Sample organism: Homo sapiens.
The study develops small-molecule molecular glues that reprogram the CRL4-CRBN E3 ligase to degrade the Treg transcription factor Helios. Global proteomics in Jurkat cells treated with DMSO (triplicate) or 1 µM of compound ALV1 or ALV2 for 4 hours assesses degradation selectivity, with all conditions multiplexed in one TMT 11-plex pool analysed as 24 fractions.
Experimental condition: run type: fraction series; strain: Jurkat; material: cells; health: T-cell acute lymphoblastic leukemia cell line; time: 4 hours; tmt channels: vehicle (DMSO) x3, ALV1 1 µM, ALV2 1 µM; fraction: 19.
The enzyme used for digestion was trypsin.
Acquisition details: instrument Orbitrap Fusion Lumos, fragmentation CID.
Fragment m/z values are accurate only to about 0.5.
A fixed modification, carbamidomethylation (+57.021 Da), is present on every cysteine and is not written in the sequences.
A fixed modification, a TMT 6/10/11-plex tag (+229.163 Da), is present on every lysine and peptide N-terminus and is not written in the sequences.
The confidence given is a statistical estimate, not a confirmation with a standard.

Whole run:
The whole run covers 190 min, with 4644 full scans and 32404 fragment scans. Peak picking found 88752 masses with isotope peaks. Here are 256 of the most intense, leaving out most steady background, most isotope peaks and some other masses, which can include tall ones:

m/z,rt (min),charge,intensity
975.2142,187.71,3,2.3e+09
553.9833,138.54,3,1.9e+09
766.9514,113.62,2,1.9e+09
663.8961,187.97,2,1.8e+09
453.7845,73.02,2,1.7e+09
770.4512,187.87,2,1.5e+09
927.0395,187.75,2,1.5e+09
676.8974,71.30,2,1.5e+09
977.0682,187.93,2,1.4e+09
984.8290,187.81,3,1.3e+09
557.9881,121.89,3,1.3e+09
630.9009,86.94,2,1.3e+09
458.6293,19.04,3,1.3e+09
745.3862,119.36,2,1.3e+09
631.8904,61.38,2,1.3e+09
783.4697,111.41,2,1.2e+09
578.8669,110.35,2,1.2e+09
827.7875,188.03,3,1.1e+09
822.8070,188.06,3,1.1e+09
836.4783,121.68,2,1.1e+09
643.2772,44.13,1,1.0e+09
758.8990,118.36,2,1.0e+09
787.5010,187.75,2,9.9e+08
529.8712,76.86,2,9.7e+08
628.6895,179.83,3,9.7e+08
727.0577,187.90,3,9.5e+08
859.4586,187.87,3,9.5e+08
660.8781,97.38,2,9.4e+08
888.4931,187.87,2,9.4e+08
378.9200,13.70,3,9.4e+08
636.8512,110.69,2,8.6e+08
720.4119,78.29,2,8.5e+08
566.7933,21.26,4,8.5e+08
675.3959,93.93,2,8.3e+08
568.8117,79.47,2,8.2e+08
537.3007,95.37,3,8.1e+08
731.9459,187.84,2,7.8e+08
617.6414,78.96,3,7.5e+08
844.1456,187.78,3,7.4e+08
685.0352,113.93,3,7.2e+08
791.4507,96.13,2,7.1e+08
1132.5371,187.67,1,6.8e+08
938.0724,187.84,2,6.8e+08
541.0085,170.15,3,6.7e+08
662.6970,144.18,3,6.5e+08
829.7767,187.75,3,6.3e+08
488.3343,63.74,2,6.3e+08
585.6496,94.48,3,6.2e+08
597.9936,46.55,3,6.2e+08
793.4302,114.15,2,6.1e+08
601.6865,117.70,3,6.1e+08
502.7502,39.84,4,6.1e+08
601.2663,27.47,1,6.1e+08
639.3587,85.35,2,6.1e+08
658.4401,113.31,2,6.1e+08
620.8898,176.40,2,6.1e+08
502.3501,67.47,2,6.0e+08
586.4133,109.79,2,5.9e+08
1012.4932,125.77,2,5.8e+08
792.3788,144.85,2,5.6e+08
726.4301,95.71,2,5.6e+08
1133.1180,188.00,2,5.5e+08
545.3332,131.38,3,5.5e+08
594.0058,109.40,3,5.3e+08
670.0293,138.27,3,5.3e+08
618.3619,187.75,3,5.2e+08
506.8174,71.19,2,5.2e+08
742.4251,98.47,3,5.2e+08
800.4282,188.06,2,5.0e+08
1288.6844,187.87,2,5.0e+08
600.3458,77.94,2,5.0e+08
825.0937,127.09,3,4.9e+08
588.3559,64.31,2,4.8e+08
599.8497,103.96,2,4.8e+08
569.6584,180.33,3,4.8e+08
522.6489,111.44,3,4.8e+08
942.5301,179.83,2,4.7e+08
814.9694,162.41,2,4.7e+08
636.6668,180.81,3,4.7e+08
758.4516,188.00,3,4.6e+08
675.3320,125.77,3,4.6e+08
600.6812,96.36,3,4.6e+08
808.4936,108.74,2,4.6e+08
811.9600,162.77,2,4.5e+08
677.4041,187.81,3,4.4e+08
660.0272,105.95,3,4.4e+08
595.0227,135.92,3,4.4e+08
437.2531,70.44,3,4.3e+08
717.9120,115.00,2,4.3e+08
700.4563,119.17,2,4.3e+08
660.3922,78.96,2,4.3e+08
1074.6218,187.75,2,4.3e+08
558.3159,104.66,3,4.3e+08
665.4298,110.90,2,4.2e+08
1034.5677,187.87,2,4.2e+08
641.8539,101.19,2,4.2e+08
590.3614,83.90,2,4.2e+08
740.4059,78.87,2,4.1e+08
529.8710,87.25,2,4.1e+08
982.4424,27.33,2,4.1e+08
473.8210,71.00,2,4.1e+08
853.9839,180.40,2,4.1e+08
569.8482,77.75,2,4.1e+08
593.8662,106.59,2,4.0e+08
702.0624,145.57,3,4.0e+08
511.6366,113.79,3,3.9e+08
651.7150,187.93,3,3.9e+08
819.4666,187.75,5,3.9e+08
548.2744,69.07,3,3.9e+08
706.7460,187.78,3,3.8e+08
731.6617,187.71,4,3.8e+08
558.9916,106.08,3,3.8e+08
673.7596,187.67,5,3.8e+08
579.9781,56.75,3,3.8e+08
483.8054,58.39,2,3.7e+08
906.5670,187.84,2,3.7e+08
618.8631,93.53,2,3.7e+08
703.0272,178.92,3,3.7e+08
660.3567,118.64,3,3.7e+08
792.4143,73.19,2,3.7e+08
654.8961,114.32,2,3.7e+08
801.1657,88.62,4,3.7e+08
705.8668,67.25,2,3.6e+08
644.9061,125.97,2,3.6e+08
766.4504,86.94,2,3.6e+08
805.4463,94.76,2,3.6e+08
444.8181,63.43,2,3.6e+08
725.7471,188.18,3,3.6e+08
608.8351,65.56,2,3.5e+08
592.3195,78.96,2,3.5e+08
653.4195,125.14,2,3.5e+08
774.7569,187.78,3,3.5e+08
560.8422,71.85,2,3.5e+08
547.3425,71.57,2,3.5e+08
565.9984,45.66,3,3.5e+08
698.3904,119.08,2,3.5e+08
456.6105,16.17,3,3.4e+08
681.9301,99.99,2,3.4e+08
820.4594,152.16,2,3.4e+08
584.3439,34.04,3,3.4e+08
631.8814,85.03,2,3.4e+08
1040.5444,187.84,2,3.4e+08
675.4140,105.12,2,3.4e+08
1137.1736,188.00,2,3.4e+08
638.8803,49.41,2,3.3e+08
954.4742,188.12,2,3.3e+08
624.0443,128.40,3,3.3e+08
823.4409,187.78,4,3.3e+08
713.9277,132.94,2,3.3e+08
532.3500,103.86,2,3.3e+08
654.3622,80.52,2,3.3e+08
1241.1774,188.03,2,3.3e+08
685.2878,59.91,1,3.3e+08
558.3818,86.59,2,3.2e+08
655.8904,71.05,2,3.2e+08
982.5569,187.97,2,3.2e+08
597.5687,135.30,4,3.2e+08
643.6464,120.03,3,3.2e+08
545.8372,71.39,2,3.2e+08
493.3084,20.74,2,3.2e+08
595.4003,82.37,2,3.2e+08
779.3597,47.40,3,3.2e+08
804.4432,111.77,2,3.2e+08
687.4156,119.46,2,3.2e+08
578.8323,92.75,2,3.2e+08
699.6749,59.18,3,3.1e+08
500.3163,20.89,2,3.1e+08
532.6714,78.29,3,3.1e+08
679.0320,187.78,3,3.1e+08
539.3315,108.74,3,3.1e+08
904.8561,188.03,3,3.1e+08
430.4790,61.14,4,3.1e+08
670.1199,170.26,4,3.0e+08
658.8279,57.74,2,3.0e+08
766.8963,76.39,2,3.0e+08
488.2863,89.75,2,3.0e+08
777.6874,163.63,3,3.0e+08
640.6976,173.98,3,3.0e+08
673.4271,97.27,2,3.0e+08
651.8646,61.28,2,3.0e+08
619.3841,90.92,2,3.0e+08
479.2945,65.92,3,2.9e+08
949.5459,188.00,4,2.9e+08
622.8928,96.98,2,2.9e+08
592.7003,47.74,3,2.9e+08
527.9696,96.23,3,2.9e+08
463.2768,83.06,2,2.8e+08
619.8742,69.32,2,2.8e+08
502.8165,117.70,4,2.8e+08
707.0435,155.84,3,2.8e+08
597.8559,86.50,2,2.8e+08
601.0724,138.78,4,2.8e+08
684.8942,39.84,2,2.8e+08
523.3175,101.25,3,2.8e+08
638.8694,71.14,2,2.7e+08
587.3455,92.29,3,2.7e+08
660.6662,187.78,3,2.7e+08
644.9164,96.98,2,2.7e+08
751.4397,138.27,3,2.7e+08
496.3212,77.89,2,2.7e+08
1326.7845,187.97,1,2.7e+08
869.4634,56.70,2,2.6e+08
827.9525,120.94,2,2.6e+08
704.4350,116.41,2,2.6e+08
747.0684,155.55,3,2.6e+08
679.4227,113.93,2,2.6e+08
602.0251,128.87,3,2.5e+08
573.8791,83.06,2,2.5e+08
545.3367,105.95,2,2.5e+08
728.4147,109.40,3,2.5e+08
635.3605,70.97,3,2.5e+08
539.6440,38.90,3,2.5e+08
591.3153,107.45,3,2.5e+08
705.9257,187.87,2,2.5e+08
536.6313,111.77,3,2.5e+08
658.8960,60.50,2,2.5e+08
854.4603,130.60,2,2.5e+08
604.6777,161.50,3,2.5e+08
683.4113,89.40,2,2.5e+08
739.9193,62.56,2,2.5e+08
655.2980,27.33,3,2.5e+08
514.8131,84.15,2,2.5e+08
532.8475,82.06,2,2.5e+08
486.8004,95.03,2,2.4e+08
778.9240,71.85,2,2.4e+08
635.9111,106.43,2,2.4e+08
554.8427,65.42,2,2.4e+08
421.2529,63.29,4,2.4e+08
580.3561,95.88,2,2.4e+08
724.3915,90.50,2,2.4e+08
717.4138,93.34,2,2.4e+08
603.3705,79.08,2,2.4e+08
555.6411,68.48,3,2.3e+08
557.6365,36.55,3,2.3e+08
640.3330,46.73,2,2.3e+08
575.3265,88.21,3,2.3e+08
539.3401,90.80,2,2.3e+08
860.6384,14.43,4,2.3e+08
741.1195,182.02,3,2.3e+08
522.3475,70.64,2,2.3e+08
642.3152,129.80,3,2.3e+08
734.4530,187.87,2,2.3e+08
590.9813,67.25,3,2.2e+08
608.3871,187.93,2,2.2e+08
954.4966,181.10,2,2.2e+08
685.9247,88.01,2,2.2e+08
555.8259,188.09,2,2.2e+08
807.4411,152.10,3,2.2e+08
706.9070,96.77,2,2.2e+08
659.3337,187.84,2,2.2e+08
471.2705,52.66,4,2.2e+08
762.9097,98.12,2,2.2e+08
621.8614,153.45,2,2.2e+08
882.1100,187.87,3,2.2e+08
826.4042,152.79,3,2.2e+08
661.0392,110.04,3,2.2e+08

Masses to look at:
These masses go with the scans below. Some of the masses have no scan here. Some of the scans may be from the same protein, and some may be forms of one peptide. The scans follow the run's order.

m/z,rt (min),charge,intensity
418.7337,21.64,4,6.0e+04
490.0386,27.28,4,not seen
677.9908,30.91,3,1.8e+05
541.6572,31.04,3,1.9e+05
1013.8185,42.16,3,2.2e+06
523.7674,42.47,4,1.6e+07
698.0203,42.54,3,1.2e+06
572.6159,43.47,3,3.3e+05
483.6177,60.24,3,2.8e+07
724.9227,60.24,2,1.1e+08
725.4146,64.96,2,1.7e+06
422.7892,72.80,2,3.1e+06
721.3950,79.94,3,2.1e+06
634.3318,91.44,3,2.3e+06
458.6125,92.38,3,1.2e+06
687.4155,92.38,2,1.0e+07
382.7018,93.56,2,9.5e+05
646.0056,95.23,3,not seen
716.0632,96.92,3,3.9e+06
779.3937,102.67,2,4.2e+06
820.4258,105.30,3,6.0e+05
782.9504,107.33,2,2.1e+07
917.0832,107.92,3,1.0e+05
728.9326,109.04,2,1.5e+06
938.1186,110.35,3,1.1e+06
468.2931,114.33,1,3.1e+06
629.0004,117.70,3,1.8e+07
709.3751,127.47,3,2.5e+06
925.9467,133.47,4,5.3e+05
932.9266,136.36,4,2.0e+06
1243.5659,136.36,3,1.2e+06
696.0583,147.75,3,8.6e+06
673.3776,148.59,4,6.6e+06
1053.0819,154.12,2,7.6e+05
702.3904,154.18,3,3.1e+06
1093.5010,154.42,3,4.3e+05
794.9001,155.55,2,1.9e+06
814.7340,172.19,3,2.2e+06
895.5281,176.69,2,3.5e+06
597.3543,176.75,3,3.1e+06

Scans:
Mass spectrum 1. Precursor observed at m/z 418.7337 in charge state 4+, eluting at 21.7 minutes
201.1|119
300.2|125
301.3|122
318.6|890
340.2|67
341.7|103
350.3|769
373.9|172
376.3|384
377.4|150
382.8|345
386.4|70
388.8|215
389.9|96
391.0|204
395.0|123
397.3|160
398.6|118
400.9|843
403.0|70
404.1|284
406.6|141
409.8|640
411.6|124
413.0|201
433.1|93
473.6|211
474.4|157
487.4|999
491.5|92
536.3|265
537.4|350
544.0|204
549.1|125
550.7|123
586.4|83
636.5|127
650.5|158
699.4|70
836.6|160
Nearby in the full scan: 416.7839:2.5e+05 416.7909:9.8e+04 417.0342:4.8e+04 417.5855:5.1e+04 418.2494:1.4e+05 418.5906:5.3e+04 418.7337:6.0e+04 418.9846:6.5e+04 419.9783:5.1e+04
Marked peaks: 350.3 is y6^2, 544.0 is y9^2 +LHH, 586.4 is b3 +EQV, 836.6 is b5 or y7
ID: EQVLHHPQLGER
Probability: 95%
Not ruled out: none found

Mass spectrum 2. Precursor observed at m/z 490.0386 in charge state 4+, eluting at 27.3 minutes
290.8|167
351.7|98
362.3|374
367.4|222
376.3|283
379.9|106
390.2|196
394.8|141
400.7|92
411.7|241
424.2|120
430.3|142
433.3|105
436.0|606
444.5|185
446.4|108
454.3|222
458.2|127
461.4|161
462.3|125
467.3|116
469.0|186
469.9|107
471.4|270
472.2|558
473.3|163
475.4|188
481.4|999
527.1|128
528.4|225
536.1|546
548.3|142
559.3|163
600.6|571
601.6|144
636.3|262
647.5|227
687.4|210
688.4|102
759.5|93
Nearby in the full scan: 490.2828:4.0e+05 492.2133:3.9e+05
Marked peaks: 376.3 is y1 +K, 367.4 is y2^2 +K, 436.0 is y3^2 +H, 536.1 is y5^2 +EA, 600.6 is y6^2 +E, 430.3 is b2 +SI, 559.3 is b3 +E, 687.4 is b4 +Q, 379.9 is b5^2 +A, 444.5 is b6^2 +E, 688.4 is b4 isotope
ID: SIEQAEEAHKK
Probability: 99%
Not ruled out: none found

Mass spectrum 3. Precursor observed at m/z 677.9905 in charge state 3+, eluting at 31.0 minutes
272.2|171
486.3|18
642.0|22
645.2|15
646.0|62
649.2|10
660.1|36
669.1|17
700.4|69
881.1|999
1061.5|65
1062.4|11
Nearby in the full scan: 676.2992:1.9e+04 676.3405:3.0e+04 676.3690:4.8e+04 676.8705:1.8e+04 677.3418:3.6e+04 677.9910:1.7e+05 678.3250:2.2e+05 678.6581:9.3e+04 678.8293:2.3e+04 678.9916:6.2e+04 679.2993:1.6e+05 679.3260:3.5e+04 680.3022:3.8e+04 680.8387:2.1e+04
Marked peaks: 272.2 is y2 +PR, 1061.5 is b9, 881.1 is b15^2, 1062.4 is b9 isotope
ID: GAGESGEEDPFPSRDPR
Probability: 60%
Not ruled out: none found

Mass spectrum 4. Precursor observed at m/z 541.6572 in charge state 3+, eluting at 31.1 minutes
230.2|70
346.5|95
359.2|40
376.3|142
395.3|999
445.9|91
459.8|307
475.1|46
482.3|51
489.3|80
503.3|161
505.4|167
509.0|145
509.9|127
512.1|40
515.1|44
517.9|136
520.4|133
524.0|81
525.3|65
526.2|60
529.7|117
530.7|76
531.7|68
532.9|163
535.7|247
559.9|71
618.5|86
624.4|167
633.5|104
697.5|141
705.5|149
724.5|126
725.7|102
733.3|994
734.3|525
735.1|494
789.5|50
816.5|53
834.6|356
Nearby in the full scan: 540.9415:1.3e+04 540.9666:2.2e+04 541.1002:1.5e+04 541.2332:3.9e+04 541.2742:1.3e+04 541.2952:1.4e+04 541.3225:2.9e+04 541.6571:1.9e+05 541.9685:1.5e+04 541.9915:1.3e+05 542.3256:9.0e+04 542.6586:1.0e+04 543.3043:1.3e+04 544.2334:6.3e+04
Marked peaks: 376.3 is y1 +K, 505.4 is y2 +E, 618.5 is y3 +L, 705.5 is y4 +S, 834.6 is y5 +E, 789.5 is b3 +KSD, 395.3 is b3^2, 459.8 is b4^2 +E, 503.3 is b5^2 +S, 559.9 is b6^2 +L, 624.4 is b7^2 +E, 816.5 is y5-H2O, 535.7 is precursor-H2O^3
ID: KSDESLEK
Probability: 98%
Not ruled out: none found

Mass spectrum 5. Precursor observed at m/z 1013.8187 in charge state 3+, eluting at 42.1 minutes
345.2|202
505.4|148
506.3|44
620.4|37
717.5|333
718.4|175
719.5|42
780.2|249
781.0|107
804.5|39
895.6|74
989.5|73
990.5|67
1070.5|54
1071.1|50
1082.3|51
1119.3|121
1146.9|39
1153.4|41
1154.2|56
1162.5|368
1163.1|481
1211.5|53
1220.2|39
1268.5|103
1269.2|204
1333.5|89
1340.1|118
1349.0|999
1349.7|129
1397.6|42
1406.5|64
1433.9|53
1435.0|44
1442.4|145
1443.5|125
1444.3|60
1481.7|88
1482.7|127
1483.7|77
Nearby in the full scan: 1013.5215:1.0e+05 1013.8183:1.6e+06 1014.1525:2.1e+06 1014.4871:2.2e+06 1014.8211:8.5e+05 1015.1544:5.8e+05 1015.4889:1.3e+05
Marked peaks: 505.4 is y2 +EK, 620.4 is y3 +D, 1481.7 is y10, 1162.5 is y16^2, 345.2 is b1 +N(deam), 717.5 is b5, 804.5 is b6 +S, 780.2 is b11^2, 1268.5 is b19^2, 989.5 is y6-H2O, 506.3 is y2 isotope, 718.4 is b5 isotope
ID: N(deam)GSLDSPGKQDTEEDEEEDEK
Probability: 75%
Not ruled out: NGSLDSPGKQ(deam)DTEEDEEEDEK 10%
Localization is not certain.

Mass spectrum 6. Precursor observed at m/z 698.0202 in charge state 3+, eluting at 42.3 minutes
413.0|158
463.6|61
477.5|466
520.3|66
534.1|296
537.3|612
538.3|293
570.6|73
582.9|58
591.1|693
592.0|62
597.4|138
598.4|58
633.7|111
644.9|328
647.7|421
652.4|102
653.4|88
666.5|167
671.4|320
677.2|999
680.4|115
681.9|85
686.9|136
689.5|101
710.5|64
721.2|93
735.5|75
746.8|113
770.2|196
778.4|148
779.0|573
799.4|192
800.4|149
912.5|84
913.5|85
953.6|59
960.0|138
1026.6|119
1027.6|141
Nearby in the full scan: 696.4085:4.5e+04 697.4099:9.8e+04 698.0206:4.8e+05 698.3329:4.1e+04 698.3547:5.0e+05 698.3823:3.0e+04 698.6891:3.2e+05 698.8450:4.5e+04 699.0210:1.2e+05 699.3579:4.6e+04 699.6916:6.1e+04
Marked peaks: 537.3 is y4, 652.4 is y5 +D, 799.4 is y6 +M(ox), 912.5 is y7 +I, 1026.6 is y8 +N, 570.6 is y9^2 +L, 597.4 is b3 +ETH, 710.5 is b4 +L, 413.0 is b5^2 +N, 953.6 is b6 +E, 477.5 is b6^2, 534.1 is b7^2 +L, 591.1 is b8^2 +N, 647.7 is b9^2 +I, 721.2 is b10^2 +M(ox), 778.4 is b11^2 +D, 520.3 is y4-NH3, 538.3 is y4 isotope, 598.4 is b3 isotope
ID: ETHLNELNIM(ox)DPQHR
Probability: 99%
Not ruled out: none found

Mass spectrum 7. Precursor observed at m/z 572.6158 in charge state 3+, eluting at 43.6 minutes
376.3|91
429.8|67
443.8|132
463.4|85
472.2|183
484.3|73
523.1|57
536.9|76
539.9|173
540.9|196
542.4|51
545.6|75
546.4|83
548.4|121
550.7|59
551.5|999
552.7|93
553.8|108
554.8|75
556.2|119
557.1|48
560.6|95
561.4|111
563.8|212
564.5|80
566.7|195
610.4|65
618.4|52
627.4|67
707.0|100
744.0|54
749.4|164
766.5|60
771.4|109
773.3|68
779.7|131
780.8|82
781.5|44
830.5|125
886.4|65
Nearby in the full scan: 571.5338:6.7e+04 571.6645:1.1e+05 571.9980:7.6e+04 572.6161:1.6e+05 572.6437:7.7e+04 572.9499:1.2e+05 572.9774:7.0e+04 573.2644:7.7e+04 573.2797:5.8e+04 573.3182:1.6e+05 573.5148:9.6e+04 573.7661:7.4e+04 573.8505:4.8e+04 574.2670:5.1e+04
Marked peaks: 376.3 is y1 +K, 463.4 is y2 +S, 610.4 is y3 +M(ox), 773.3 is y4 +Y, 830.5 is y5 +G, 484.3 is y6^2 +H, 618.4 is b3 +DCI, 749.4 is b4 +M, 886.4 is b5 +H, 443.8 is b5^2, 472.2 is b6^2 +G, 553.8 is b7^2 +Y, 627.4 is b8^2 +M(ox), 566.7 is precursor-H2O^3
ID: DCIMHGYM(ox)SK
Probability: 99%
Not ruled out: none found

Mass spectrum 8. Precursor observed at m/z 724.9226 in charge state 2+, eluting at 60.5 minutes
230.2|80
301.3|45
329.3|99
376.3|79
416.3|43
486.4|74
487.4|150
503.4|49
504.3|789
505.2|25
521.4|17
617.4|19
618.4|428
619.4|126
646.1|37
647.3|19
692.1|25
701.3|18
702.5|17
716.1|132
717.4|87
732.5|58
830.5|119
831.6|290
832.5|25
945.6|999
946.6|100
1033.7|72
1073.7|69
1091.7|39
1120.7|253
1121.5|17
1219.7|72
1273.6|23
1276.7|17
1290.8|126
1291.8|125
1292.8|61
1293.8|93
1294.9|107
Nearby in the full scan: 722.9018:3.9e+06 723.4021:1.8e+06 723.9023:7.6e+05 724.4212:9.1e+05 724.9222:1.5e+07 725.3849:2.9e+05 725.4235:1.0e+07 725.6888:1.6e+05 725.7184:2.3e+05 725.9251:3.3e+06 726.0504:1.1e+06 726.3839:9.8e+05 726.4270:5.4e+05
Marked peaks: 376.3 is y1 +K, 504.3 is y2 +Q, 619.4 is y3 +D, 732.5 is y4 +I, 831.6 is y5 +V, 946.6 is y6 +D, 1033.7 is y7 +S, 1120.7 is y8 +S, 329.3 is b1 +V, 416.3 is b2 +S, 503.4 is b3 +S, 618.4 is b4 +D, 717.4 is b5 +V, 830.5 is b6 +I, 945.6 is b7 +D, 1073.7 is b8 +Q, 487.4 is y2-NH3, 301.3 is a1, 716.1 is precursor-H2O^2, 505.2 is y2 isotope, 832.5 is y5 isotope, 1121.5 is y8 isotope
ID: VSSDVIDQK
Probability: 99%
Not ruled out: none found

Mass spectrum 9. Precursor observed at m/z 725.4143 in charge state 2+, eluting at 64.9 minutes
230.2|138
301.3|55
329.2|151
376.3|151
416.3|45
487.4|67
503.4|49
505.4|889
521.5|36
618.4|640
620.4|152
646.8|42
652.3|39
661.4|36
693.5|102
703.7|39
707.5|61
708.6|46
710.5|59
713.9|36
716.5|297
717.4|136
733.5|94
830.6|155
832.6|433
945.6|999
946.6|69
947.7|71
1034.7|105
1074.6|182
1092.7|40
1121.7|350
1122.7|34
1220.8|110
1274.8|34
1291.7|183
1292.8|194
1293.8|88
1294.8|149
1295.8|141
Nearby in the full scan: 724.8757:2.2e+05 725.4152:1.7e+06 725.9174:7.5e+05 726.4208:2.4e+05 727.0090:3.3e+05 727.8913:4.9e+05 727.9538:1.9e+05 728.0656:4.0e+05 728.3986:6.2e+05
Relative to scan 8, this peptide measures about 0.98 Da heavier. The peaks in common include scan 8's b1, b2, b3, b4, b6, b7 and y1.
Marked peaks: 376.3 is y1 +K, 505.4 is y2 +Q(deam), 620.4 is y3 +D, 733.5 is y4 +I, 832.6 is y5 +V, 947.7 is y6 +D, 1034.7 is y7 +S, 1121.7 is y8 +S, 329.2 is b1 +V, 416.3 is b2 +S, 503.4 is b3 +S, 618.4 is b4 +D, 830.6 is b6 +VI, 945.6 is b7 +D, 1074.6 is b8 +Q(deam), 487.4 is y2-H2O, 301.3 is a1, 716.5 is precursor-H2O^2, 946.6 is b7 isotope, 1122.7 is y8 isotope
ID: VSSDVIDQ(deam)K
Probability: 99%
Not ruled out: none found

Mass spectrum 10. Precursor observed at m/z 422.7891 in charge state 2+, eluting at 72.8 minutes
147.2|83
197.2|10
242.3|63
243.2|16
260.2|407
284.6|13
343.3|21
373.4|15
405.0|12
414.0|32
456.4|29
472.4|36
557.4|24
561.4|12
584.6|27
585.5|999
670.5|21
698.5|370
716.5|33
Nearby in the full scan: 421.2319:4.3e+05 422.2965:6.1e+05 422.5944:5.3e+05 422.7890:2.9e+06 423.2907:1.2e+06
Marked peaks: nothing assigned
ID: no reliable match

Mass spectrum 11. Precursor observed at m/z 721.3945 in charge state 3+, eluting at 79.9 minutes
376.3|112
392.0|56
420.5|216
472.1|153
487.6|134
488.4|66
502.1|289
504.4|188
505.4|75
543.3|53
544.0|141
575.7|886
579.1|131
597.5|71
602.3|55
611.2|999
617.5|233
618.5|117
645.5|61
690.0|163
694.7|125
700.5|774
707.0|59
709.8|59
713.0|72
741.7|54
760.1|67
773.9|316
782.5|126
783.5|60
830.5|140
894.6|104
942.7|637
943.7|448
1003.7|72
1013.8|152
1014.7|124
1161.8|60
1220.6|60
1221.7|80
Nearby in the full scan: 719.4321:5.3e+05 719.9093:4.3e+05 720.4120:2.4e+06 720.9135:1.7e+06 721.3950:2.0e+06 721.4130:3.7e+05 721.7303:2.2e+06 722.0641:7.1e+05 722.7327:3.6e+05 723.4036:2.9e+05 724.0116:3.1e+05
Marked peaks: 376.3 is y1 +K, 504.4 is y2 +Q, 617.5 is y3 +L, 942.7 is y6 +PEV, 472.1 is y6^2, 1013.8 is y7 +A, 645.5 is b5, 782.5 is b6 +H, 392.0 is b6^2, 420.5 is b7^2 +G, 502.1 is b8^2 +Y, 575.7 is b9^2 +M(ox), 1220.6 is b10 +A, 611.2 is b10^2, 773.9 is b13^2 +PEV, 505.4 is y2 isotope, 618.5 is y3 isotope, 783.5 is b6 isotope, 943.7 is y6 isotope, 1014.7 is y7 isotope
ID: ASVGTHGYM(ox)APEVLQK
Probability: 99%
Not ruled out: none found

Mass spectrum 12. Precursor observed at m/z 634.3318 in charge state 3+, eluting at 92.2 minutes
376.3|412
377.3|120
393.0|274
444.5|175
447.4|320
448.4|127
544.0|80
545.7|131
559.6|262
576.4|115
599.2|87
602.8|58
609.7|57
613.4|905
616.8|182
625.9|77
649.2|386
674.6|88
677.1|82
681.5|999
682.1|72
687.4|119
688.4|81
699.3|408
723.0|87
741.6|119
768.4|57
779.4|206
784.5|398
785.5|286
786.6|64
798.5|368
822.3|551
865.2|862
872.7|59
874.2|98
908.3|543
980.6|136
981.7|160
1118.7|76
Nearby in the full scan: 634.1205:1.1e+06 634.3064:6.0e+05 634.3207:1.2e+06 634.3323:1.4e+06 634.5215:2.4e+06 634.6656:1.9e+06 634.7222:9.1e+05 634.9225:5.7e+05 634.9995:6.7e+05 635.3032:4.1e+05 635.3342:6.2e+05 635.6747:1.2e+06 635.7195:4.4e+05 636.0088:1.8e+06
Marked peaks: 687.4 is y7, 784.5 is y8 +P, 393.0 is y8^2, 649.2 is y12^2, 768.4 is b4, 980.6 is b6 +VL, 559.6 is b7^2 +H
ID: LDM(ox)YVLHPPSAGAER
Probability: 90%
Not ruled out: none found

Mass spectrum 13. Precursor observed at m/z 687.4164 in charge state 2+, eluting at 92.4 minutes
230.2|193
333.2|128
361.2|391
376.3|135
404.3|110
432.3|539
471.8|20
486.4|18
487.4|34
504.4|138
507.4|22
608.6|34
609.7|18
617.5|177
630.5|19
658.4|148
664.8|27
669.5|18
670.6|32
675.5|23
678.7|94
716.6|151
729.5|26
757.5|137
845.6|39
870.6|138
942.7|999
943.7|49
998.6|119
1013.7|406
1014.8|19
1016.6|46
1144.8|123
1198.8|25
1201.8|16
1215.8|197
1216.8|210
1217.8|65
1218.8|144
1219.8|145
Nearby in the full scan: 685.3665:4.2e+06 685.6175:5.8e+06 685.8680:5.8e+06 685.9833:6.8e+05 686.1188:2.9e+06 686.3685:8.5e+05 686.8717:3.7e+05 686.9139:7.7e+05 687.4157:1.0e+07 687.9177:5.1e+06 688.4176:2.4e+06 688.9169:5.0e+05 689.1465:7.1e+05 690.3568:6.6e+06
Relative to scan 11, the neutral mass is about 788.34 Da lighter. Recurring here: scan 11's y1, y2, y3, y6 and y7. Shifted by that mass: that scan's b10 to 432.3 (b2 here).
Marked peaks: 376.3 is y1 +K, 504.4 is y2 +Q, 617.5 is y3 +L, 716.6 is y4 +V, 845.6 is y5 +E, 942.7 is y6 +P, 1013.7 is y7 +A, 507.4 is y7^2, 361.2 is b1 +M, 432.3 is b2 +A, 658.4 is b4 +PE, 757.5 is b5 +V, 870.6 is b6 +L, 998.6 is b7 +Q, 486.4 is y2-H2O, 487.4 is y2-NH3, 333.2 is a1, 404.3 is a2, 729.5 is a5, 678.7 is precursor-H2O^2, 943.7 is y6 isotope, 1014.8 is y7 isotope
ID: MAPEVLQK
Probability: 99%
Not ruled out: none found

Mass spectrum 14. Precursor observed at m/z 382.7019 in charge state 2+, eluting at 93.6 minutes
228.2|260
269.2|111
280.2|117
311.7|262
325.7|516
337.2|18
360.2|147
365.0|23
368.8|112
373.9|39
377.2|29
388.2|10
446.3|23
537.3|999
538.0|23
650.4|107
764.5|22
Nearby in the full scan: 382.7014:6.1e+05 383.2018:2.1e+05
Marked peaks: nothing assigned
ID: no reliable match

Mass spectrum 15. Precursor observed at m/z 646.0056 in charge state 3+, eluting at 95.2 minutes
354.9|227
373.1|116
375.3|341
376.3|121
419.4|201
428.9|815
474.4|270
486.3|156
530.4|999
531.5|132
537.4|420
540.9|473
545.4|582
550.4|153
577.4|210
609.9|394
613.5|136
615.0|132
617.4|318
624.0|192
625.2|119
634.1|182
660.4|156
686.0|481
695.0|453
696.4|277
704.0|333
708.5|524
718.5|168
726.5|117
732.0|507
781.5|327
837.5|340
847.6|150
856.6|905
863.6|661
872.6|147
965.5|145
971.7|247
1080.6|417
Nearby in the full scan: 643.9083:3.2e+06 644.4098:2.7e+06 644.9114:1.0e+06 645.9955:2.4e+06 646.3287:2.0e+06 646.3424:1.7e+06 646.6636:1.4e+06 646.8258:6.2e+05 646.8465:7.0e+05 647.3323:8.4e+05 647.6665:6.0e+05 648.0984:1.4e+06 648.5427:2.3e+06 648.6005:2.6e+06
Marked peaks: 530.4 is y3 +PGK, 617.4 is y4 +S, 718.5 is y5 +T, 847.6 is y6 +E, 537.4 is y8^2 +PE, 726.5 is b3 +WFY, 863.6 is b4 +H, 545.4 is b6^2 +PE, 609.9 is b7^2 +E, 660.4 is b8^2 +T, 704.0 is b9^2 +S, 708.5 is b3-H2O, 695.0 is b9-H2O^2, 531.5 is y3 isotope
ID: WFYHPEETSPGK
Probability: 99%
Not ruled out: none found

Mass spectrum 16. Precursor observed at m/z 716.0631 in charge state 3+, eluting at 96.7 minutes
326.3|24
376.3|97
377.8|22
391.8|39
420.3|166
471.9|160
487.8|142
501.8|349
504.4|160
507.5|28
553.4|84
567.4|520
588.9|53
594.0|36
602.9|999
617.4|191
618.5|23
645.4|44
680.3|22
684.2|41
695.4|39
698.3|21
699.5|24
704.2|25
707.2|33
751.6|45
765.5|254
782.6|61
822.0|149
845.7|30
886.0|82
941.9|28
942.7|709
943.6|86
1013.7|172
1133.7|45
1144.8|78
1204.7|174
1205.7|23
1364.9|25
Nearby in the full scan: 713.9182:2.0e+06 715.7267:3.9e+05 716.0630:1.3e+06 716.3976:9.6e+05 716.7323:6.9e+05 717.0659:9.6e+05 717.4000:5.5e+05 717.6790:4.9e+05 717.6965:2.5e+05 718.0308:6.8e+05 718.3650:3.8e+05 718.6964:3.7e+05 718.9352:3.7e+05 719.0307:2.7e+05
Relative to scan 11, this peptide measures about 15.99 Da lighter. Recurring here: scan 11's b6^2, b7^2, b8^2, y1, y2, y6, y6^2 and y7. Moved by the same mass, divided by the ion's charge: that scan's b9^2 to 567.4, b10 to 1204.7, b10^2 to 602.9, b13^2 to 765.5.
Marked peaks: 376.3 is y1 +K, 504.4 is y2 +Q, 845.7 is y5 +EVL, 942.7 is y6 +P, 471.9 is y6^2, 1013.7 is y7 +A, 507.5 is y7^2, 1144.8 is y8 +M, 1364.9 is y10 +GY, 751.6 is y11^2 +H, 645.4 is b5, 782.6 is b6 +H, 391.8 is b6^2, 420.3 is b7^2 +G, 501.8 is b8^2 +Y, 1133.7 is b9 +M, 567.4 is b9^2, 1204.7 is b10 +A, 602.9 is b10^2, 765.5 is b13^2 +PEV, 886.0 is b15^2 +LQ, 699.5 is y4-NH3, 594.0 is b10-H2O^2, 707.2 is b12-H2O^2, 617.4 is y3 or a5, 943.6 is y6 isotope, 1205.7 is b10 isotope
ID: ASVGTHGYMAPEVLQK
Probability: 99%
Not ruled out: none found

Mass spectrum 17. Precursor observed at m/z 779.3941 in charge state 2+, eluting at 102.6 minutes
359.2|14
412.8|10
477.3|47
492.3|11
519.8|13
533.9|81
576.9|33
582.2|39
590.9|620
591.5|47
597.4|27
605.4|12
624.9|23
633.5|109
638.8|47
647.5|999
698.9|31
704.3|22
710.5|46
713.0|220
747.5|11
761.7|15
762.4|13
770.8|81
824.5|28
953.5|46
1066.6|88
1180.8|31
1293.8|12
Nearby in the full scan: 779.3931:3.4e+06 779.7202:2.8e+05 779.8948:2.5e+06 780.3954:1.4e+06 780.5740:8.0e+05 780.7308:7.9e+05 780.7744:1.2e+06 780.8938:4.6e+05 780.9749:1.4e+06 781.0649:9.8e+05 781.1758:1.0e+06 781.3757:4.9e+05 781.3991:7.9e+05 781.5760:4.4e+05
Relative to scan 6, the neutral mass is about 534.27 Da lighter. Recurring here: that scan's b3, b4, b6, b6^2, b7^2, b8^2 and b9^2. Shifted by that mass: that scan's y8 to 492.3 (y4 here).
Marked peaks: 492.3 is y4, 359.2 is b1 +E, 597.4 is b3 +TH, 710.5 is b4 +L, 824.5 is b5 +N, 953.5 is b6 +E, 477.3 is b6^2, 1066.6 is b7 +L, 533.9 is b7^2, 1180.8 is b8 +N, 590.9 is b8^2, 1293.8 is b9 +I, 647.5 is b9^2, 713.0 is b10^2 +M
ID: ETHLNELNIMD
Probability: 99%
Not ruled out: none found

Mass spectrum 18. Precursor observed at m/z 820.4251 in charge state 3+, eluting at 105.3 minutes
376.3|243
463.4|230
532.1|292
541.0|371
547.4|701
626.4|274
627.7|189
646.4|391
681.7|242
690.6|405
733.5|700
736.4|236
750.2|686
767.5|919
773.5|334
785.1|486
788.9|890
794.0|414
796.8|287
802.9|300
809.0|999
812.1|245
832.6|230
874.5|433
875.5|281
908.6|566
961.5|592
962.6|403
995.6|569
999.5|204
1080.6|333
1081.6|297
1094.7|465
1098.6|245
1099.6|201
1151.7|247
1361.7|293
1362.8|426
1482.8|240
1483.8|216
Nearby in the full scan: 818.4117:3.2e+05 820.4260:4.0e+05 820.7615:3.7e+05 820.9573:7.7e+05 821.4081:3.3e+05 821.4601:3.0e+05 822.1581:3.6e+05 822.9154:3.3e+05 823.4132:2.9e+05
Marked peaks: 376.3 is y1 +K, 463.4 is y2 +S, 626.4 is y3 +Y, 773.5 is y4 +F, 874.5 is y5 +T, 961.5 is y6 +S, 1098.6 is y7 +H, 690.6 is y10^2 +PLA, 1080.6 is b8, 1361.7 is b11 +PLA, 750.2 is b12^2 +H, 1151.7 is y8-H2O, 908.6 is b15-H2O^2, 736.4 is a5, 875.5 is y5 isotope, 962.6 is y6 isotope, 1099.6 is y7 isotope
ID: DNFGTSQTPLAHSTFYSK
Probability: 90%
Not ruled out: none found

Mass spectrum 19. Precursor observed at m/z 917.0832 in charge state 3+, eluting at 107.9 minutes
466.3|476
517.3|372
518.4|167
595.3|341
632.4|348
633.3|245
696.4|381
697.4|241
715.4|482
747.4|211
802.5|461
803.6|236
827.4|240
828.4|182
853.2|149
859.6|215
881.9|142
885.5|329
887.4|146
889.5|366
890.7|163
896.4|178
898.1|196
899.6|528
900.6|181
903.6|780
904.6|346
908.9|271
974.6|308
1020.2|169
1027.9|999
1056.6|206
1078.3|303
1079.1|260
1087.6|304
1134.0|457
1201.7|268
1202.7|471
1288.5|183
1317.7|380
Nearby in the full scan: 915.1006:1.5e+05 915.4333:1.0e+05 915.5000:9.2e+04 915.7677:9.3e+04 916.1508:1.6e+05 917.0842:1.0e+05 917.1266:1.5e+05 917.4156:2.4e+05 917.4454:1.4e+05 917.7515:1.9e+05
Marked peaks: 466.3 is y3 +YQR, 595.3 is y4 +E, 696.4 is y5 +T, 827.4 is y6 +M, 1056.6 is y8 +TQ, 974.6 is y16^2, 802.5 is b5, 903.6 is b6 +T, 1087.6 is b8 +PS, 1202.7 is b9 +D, 898.1 is b14^2, 1027.9 is b16^2 +QM, 1078.3 is b17^2 +T, 1288.5 is b20^2 +EYQ, 885.5 is b6-H2O, 803.6 is b5 isotope, 904.6 is b6 isotope
ID: VTQLMTPSDSCEDTQMTEYQR
Probability: 90%
Not ruled out: none found

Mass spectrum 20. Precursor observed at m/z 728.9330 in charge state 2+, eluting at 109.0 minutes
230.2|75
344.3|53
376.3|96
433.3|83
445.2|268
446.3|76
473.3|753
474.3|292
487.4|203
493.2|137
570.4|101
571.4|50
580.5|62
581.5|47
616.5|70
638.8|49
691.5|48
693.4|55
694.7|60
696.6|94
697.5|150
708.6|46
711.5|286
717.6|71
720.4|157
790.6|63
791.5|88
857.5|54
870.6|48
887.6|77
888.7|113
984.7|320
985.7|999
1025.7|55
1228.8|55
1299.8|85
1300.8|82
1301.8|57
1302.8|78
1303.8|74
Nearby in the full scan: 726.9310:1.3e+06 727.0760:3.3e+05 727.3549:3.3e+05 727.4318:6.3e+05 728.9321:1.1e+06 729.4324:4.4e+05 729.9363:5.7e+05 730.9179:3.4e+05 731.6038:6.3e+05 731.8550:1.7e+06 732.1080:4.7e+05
Marked peaks: 376.3 is y1 +K, 433.3 is y2 +G, 580.5 is y3 +F, 693.4 is y4 +L, 790.6 is y5 +P, 887.6 is y6 +P, 984.7 is y7 +P, 493.2 is y7^2, 344.3 is b2 +GG, 473.3 is b3 +E, 570.4 is b4 +P, 870.6 is y6-NH3, 445.2 is a3, 474.3 is b3 isotope, 571.4 is b4 isotope
ID: GGEPPPLFGK
Probability: 99%
Not ruled out: none found

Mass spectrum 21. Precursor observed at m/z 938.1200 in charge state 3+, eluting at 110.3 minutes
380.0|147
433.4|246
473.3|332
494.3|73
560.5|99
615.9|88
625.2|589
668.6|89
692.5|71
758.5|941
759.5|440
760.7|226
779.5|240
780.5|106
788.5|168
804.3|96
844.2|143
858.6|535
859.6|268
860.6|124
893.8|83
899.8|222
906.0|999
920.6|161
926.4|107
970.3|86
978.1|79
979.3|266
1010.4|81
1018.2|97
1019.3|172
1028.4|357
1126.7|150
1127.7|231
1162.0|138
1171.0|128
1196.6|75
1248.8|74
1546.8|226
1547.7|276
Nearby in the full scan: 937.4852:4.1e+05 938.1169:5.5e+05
Marked peaks: 473.3 is y2 +PK, 560.5 is y3 +S, 758.5 is y5 +PT, 380.0 is y5^2, 859.6 is y6 +T, 1248.8 is y9 +PEY, 625.2 is y9^2, 668.6 is y10^2 +S, 760.7 is y12^2 +PS, 844.2 is y13^2 +S(ph), 494.3 is b2 +YT, 692.5 is b4 +PT, 779.5 is b5 +S, 1126.7 is b8 +PSY, 1028.4 is b16^2, 1171.0 is b19^2 +PTS, 858.6 is b6-H2O, 1546.8 is b12-H2O, 979.3 is b16-H3PO4^2, 759.5 is y5 isotope, 780.5 is b5 isotope, 860.6 is y6 isotope
ID: YTPTSPSYS(ph)PSSPEYTPTSPK
Probability: 55%
Not ruled out: YTPTSPSYSPSS(ph)PEYTPTSPK 10%; YTPTSPSYSPS(ph)SPEYTPTSPK 10%; YTPTSPS(ph)YSPSSPEYTPTSPK 5%
Localization is not certain.

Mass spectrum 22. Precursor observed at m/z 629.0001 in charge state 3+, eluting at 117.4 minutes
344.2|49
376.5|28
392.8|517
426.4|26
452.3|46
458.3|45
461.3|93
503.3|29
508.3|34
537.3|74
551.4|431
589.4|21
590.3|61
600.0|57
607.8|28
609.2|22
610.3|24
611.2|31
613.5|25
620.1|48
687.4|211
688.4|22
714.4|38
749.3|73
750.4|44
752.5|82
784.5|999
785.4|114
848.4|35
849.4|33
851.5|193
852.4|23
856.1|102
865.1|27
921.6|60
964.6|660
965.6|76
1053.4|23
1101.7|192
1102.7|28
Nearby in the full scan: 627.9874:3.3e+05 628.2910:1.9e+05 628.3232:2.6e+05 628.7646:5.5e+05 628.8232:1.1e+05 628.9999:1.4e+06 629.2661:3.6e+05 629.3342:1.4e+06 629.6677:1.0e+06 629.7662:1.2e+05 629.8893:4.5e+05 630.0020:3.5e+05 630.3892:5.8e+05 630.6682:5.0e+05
Against scan 12, the neutral mass is about 16.00 Da lighter. The peaks in common include scan 12's y7, y8 and y8^2. Moved by the same mass, divided by the ion's charge: scan 12's b4 to 752.5, b6 to 964.6, b7^2 to 551.4.
Marked peaks: 503.3 is y5, 590.3 is y6 +S, 687.4 is y7 +P, 344.2 is y7^2, 784.5 is y8 +P, 392.8 is y8^2, 921.6 is y9 +H, 461.3 is y9^2, 714.4 is y13^2, 458.3 is b2 +LD, 589.4 is b3 +M, 752.5 is b4 +Y, 851.5 is b5 +V, 964.6 is b6 +L, 1101.7 is b7 +H, 551.4 is b7^2, 600.0 is b8^2 +P, 856.1 is b14^2, 452.3 is y9-H2O^2, 688.4 is y7 isotope, 785.4 is y8 isotope, 852.4 is b5 isotope, 965.6 is b6 isotope, 1102.7 is b7 isotope
ID: LDMYVLHPPSAGAER
Probability: 99%
Not ruled out: none found

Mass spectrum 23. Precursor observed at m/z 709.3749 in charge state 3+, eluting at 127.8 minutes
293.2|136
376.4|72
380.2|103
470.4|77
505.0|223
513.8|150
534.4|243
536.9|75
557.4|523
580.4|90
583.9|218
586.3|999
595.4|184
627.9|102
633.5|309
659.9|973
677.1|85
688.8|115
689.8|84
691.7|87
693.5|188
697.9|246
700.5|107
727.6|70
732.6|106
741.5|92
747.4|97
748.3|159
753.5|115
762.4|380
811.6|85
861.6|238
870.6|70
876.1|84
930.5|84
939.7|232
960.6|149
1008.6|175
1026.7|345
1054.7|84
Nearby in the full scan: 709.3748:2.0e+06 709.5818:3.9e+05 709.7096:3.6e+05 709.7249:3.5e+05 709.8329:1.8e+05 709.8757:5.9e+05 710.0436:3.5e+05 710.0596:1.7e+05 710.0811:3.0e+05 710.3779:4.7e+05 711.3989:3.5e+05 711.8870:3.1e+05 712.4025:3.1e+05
Marked peaks: 376.4 is y1 +K, 732.6 is y4 +VQE, 861.6 is y5 +E, 960.6 is y6 +V, 748.3 is b4, 930.5 is b6 +S(-h2o)I, 534.4 is b7^2 +H, 583.9 is b8^2 +V, 697.9 is b10^2 +VE, 811.6 is b12^2 +VQ, 876.1 is b13^2 +E, 633.5 is y3 or b9^2, 747.4 is y11^2 or b11^2
ID: GCWDS(-h2o)IHVVEVQEK
Probability: 85%
Not ruled out: none found

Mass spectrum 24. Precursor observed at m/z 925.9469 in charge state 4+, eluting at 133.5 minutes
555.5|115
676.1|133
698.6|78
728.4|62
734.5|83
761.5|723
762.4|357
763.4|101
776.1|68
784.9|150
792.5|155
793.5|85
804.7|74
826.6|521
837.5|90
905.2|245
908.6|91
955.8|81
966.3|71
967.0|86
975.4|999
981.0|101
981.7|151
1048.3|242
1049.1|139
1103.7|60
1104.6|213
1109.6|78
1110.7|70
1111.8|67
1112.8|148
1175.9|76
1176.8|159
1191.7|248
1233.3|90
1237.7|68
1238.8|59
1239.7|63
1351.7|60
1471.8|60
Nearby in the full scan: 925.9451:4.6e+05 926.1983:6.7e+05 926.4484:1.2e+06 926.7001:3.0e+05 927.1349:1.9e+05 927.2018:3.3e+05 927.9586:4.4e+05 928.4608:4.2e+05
Marked peaks: 761.5 is y6, 776.1 is y11^2, 826.6 is y12^2 +T, 955.8 is y14^2 +EE, 1048.3 is y16^2 +GQ, 792.5 is b6, 1109.6 is b8 +MW, 1237.7 is b9 +Q, 676.1 is b10^2 +L, 762.4 is y6 isotope, 793.5 is b6 isotope, 1238.8 is b9 isotope
ID: GGVYADMWQLQQGQEETSEDTKPQTMER
Probability: 90%
Not ruled out: none found

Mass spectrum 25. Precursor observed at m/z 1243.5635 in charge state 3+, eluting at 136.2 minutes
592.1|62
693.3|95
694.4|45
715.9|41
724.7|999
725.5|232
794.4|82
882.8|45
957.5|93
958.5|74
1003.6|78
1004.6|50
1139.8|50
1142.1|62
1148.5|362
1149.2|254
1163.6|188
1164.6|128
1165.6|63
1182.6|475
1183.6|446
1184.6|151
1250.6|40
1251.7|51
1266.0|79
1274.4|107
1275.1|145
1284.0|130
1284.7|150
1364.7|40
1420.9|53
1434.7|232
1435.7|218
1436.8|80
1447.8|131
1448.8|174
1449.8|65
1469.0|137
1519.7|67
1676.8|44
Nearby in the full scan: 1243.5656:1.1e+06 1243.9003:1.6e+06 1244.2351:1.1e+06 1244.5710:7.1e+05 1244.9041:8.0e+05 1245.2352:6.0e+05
Marked peaks: 693.3 is y6, 794.4 is y7 +T, 957.5 is y8 +Y, 1182.6 is y10 +PQ, 592.1 is y10^2, 1447.8 is y13 +PPA, 724.7 is y13^2, 1148.5 is y22^2, 1284.0 is y25^2 +SPS, 1003.6 is b8, 1163.6 is b9 +C, 1250.6 is b10 +S, 1434.7 is b12 +PS, 1274.4 is b24^2, 694.4 is y6 isotope, 1004.6 is b8 isotope, 1164.6 is b9 isotope, 1183.6 is y10 isotope, 1435.7 is b12 isotope
ID: QASTGSELCSPSPGSGSFGEEPPAPQYTGPFCGR
Probability: 90%
Not ruled out: none found

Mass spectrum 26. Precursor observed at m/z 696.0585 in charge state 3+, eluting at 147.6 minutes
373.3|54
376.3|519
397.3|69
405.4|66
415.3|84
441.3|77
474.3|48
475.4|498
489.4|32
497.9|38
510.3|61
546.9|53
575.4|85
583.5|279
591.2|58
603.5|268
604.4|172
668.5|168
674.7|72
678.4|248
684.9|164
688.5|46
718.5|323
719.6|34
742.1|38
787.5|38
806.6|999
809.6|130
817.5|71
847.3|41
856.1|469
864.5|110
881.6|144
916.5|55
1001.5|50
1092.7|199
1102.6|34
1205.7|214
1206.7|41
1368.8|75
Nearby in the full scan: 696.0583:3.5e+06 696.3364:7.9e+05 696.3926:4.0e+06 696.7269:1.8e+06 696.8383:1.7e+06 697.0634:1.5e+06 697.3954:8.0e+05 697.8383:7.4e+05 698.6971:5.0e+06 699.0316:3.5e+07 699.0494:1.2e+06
Marked peaks: 376.3 is y1 +K, 475.4 is y2 +V, 604.4 is y3 +E, 718.5 is y4 +N, 881.6 is y5 +Y, 441.3 is y5^2, 497.9 is y6^2 +L, 415.3 is b2 +GQ, 583.5 is b4 +PA, 809.6 is b6 +II, 405.4 is b6^2, 1092.7 is b9 +D(-h2o)GE, 546.9 is b9^2, 1205.7 is b10 +L, 603.5 is b10^2, 1368.8 is b11 +Y, 684.9 is b11^2, 742.1 is b12^2 +N, 806.6 is b13^2 +E, 856.1 is b14^2 +V, 864.5 is y5-NH3, 397.3 is b2-H2O, 668.5 is a5, 719.6 is y4 isotope, 1206.7 is b10 isotope
ID: GQPAIID(-h2o)GELYNEVK
Probability: 70%
Not ruled out: GQPAIIDGE(-h2o)LYNEVK 20%
Localization is not certain.

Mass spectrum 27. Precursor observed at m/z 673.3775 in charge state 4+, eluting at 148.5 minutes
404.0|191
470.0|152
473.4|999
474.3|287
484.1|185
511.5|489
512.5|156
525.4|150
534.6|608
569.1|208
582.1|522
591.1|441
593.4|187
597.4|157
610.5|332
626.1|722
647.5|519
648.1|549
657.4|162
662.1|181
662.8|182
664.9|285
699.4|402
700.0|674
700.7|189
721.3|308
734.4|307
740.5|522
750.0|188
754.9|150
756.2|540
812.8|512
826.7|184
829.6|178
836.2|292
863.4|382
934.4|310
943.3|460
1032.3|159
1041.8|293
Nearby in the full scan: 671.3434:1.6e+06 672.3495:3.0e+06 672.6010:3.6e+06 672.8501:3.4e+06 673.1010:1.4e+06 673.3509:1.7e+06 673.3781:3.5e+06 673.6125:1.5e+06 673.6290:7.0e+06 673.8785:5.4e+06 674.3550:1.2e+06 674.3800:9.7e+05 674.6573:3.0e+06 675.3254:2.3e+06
Marked peaks: 473.4 is y2 +PK, 610.5 is y3 +H, 404.0 is y5^2 +PV, 511.5 is y7^2 +TN, 569.1 is y8^2 +D, 597.4 is y9^2 +G, 626.1 is y10^2 +G, 699.4 is y11^2 +F, 756.2 is y12^2 +L, 812.8 is y13^2 +L, 863.4 is y14^2 +T, 829.6 is b5, 484.1 is b6^2 +H, 534.6 is b7^2 +T, 591.1 is b8^2 +L, 647.5 is b9^2 +L, 721.3 is b10^2 +F, 943.3 is b15^2, 593.4 is y3-NH3, 826.7 is b13-H2O^2, 1032.3 is b17-H2O^2
ID: MLINQHTLLFGGDTNPVHPK
Probability: 99%
Not ruled out: none found

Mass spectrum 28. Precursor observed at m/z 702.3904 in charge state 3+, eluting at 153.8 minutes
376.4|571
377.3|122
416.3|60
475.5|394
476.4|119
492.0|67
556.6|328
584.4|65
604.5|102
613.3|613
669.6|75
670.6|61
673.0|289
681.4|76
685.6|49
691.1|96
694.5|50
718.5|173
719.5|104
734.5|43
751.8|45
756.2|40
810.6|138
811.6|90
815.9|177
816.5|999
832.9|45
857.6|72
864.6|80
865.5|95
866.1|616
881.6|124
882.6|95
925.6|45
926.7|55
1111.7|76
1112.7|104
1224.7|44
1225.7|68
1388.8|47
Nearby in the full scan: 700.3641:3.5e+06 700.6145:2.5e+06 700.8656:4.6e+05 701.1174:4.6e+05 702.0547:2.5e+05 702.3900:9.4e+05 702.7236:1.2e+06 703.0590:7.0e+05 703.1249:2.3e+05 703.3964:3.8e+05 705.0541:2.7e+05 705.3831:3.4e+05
Marked peaks: 376.4 is y1 +K, 475.5 is y2 +V, 604.5 is y3 +E, 718.5 is y4 +N, 881.6 is y5 +Y, 416.3 is b2 +GQ(deam), 584.4 is b4 +PA, 810.6 is b6 +II, 925.6 is b7 +D, 492.0 is b8^2 +G, 1111.7 is b9 +E, 556.6 is b9^2, 1224.7 is b10 +L, 613.3 is b10^2, 694.5 is b11^2 +Y, 815.9 is b13^2 +NE, 865.5 is b14^2 +V, 864.6 is y5-NH3, 685.6 is b11-H2O^2, 669.6 is a5, 377.3 is y1 isotope, 476.4 is y2 isotope, 719.5 is y4 isotope, 811.6 is b6 isotope
ID: GQ(deam)PAIIDGELYNEVK
Probability: 95%
Not ruled out: none found

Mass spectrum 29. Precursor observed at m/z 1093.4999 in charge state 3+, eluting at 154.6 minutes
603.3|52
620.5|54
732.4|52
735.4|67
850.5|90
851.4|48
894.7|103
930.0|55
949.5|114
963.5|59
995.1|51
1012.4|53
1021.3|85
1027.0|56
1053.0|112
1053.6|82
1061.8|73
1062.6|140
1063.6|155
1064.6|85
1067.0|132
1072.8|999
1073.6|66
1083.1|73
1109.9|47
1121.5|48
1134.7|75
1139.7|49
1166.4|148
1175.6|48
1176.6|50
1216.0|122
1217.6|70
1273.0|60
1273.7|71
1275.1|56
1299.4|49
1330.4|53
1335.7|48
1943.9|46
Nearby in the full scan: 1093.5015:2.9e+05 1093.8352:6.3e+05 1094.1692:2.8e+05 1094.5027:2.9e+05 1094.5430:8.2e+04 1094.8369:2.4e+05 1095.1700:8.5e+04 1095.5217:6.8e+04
Marked peaks: nothing assigned
ID: not identified

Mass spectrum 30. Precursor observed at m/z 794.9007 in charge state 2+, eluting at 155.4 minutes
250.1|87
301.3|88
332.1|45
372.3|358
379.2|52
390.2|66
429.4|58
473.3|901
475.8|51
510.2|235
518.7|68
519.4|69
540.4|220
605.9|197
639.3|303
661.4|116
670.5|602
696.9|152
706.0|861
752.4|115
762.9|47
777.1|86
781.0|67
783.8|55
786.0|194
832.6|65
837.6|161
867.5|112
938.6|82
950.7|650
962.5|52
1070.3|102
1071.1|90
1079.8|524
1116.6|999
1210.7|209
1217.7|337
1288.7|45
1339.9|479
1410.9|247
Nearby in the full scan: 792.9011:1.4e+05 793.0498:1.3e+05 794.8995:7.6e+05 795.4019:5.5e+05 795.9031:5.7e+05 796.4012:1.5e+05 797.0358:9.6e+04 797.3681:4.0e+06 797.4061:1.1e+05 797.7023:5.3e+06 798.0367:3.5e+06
Marked peaks: 250.1 is y2 +AC, 379.2 is y3 +E, 510.2 is y4 +M, 639.3 is y5 +E, 752.4 is y6 +L, 962.5 is y8 +PL, 1116.6 is y10 +PG, 1217.7 is y11 +T, 1288.7 is y12 +A, 301.3 is b1 +A, 372.3 is b2 +A, 473.3 is b3 +T, 837.6 is b7, 950.7 is b8 +L, 1079.8 is b9 +E, 1210.7 is b10 +M, 1339.9 is b11 +E, 1410.9 is b12 +A, 786.0 is precursor-H2O^2
ID: AATPGPLLEMEAC
Probability: 99%
Not ruled out: none found

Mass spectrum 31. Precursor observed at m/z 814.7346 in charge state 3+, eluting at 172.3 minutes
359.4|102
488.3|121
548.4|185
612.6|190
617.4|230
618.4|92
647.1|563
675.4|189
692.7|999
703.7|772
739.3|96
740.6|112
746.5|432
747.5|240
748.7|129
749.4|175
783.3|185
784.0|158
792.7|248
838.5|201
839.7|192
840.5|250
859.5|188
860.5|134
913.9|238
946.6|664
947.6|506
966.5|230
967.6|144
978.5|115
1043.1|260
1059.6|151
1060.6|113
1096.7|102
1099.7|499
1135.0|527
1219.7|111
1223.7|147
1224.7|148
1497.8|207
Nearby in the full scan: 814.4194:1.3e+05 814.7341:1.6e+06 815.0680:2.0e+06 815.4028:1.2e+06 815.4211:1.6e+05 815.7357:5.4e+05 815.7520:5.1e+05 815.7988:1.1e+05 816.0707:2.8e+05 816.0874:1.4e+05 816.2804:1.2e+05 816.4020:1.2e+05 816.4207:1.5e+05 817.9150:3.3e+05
Marked peaks: 359.4 is y3 +LAR, 488.3 is y4 +E, 617.4 is y5 +E, 746.5 is y6 +E, 859.5 is y7 +L, 946.6 is y8 +S, 1059.6 is y9 +I, 1219.7 is y10 +C, 739.3 is y12^2 +EQ, 675.4 is b4, 838.5 is b5 +Y, 966.5 is b6 +Q, 548.4 is b7^2 +E, 1223.7 is b8 +Q, 612.6 is b8^2, 692.7 is b9^2 +C, 792.7 is b11^2 +IS, 913.9 is b13^2 +LE, 1135.0 is b17^2, 618.4 is y5 isotope, 747.5 is y6 isotope, 860.5 is y7 isotope, 947.6 is y8 isotope, 967.6 is b6 isotope, 1060.6 is y9 isotope
ID: LSNMYQEQCISLEEELAR
Probability: 99%
Not ruled out: none found

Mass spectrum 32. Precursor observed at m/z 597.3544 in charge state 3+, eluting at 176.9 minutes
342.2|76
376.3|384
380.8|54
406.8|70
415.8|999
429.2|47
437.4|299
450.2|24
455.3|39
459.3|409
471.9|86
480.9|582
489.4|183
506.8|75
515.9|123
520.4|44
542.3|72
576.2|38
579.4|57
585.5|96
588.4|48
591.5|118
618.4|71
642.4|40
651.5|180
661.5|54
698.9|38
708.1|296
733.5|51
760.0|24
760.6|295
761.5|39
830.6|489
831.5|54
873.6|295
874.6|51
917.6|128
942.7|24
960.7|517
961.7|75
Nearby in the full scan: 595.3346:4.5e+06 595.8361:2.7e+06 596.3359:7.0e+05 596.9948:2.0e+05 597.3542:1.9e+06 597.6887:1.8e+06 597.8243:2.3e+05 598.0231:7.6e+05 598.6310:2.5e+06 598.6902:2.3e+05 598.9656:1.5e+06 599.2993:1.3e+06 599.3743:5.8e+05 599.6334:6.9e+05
Marked peaks: 376.3 is y1 +K, 489.4 is y2 +L, 618.4 is y3 +E, 733.5 is y4 +D, 830.6 is y5 +P, 415.8 is y5^2, 917.6 is y6 +S, 459.3 is y6^2, 515.9 is y7^2 +L, 661.5 is b4, 760.6 is b5 +V, 873.6 is b6 +L, 437.4 is b6^2, 960.7 is b7 +S, 480.9 is b7^2, 651.5 is b10^2 +PDE, 708.1 is b11^2 +L, 942.7 is b7-H2O, 471.9 is b7-H2O^2, 520.4 is b8-H2O^2, 642.4 is b10-H2O^2, 698.9 is b11-H2O^2, 591.5 is precursor-H2O^3, 761.5 is b5 isotope, 831.5 is y5 isotope, 874.6 is b6 isotope, 961.7 is b7 isotope
ID: VQFGVLSPDELK
Probability: 99%
Not ruled out: none found

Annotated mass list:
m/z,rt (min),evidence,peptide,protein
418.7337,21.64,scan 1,EQVLHHPQLGER,CHD7
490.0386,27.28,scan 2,SIEQAEEAHKK,HIVEP2
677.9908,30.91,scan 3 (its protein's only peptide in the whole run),GAGESGEEDPFPSRDPR (uncertain),"MAST2, if the peptide is right (rests on one peptide)"
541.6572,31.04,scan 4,KSDESLEK,CHD7
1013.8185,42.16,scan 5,N(deam)GSLDSPGKQDTEEDEEEDEK (site uncertain),NUDC
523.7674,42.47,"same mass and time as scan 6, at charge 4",ETHLNELNIM(ox)DPQHR,SASH3
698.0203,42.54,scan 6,ETHLNELNIM(ox)DPQHR,SASH3
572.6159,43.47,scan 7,DCIMHGYM(ox)SK,GRK2
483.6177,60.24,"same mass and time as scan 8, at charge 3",VSSDVIDQK,EIF3L
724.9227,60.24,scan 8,VSSDVIDQK,EIF3L
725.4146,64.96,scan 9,VSSDVIDQ(deam)K,EIF3L
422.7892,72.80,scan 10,unlabelled,-
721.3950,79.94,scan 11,ASVGTHGYM(ox)APEVLQK,GRK2 (or a close relative)
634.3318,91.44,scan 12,LDM(ox)YVLHPPSAGAER,MAP1S
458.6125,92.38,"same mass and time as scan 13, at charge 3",MAPEVLQK,GRK2 (or a close relative)
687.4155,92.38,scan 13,MAPEVLQK,GRK2 (or a close relative)
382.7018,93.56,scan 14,unlabelled,-
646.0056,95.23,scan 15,WFYHPEETSPGK,TNRC18
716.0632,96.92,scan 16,ASVGTHGYMAPEVLQK,GRK2 (or a close relative)
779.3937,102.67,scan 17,ETHLNELNIMD,SASH3
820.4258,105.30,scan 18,DNFGTSQTPLAHSTFYSK,HIVEP2
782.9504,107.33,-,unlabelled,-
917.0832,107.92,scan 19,VTQLMTPSDSCEDTQMTEYQR,HIVEP2
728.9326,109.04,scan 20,GGEPPPLFGK,TNRC18
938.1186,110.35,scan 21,YTPTSPSYS(ph)PSSPEYTPTSPK (site uncertain),POLR2A
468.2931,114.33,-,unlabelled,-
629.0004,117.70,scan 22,LDMYVLHPPSAGAER,MAP1S
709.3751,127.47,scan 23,GCWDS(-h2o)IHVVEVQEK,CAPZB
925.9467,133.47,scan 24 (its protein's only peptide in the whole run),GGVYADMWQLQQGQEETSEDTKPQTMER,ABCB6 (rests on one peptide)
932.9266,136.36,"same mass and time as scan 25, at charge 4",QASTGSELCSPSPGSGSFGEEPPAPQYTGPFCGR,SASH3
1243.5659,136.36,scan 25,QASTGSELCSPSPGSGSFGEEPPAPQYTGPFCGR,SASH3
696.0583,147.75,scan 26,GQPAIID(-h2o)GELYNEVK (site uncertain),NUDC
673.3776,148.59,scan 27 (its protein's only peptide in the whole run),MLINQHTLLFGGDTNPVHPK,PDK3 (rests on one peptide)
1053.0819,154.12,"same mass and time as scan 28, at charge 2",GQ(deam)PAIIDGELYNEVK,NUDC
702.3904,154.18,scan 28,GQ(deam)PAIIDGELYNEVK,NUDC
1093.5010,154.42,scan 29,unlabelled,-
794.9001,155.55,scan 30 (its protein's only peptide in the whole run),AATPGPLLEMEAC,LEF1 (rests on one peptide)
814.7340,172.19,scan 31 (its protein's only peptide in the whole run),LSNMYQEQCISLEEELAR,CCDC77 (rests on one peptide)
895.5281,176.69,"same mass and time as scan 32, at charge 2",VQFGVLSPDELK,POLR2A
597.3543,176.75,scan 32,VQFGVLSPDELK,POLR2A

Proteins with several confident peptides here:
- Scans 1 and 4: 2 peptides of Chromodomain-helicase-DNA-binding protein 7 (CHD7, Q9P2D1). These scans cover residues 2006-2013 and 2066-2077 of its 2997 residues.
- Scans 2, 18 and 19: 3 peptides of Transcription factor HIVEP2 (HIVEP2, P31629). These scans cover residues 169-179, 1980-2000 and 2395-2412 of its 2446 residues.
- Scans 5, 26 and 28: 2 peptides of Nuclear migration protein nudC (NUDC, Q9Y266). These scans cover residues 134-154 and 213-227 of its 331 residues.
- Scans 6, 17 and 25: 3 peptides of SAM and SH3 domain-containing protein 3 (SASH3, O75995). These scans cover residues 144-177 and 289-303 of its 380 residues.
- Scans 7, 11, 13 and 16: 3 peptides of Beta-adrenergic receptor kinase 1 (GRK2, P25098). These scans cover residues 349-364 and 558-567 of its 689 residues. 2 of the peptides could also come from a close relative.
- Scans 15 and 20: 2 peptides of Trinucleotide repeat-containing gene 18 protein (TNRC18, O15417). These scans cover residues 213-222 and 2858-2869 of its 2968 residues.
- Scans 21 and 32: 2 peptides of DNA-directed RNA polymerase II subunit RPB1 (POLR2A, P24928). These scans cover residues 21-32 and 1839-1859 of its 1970 residues.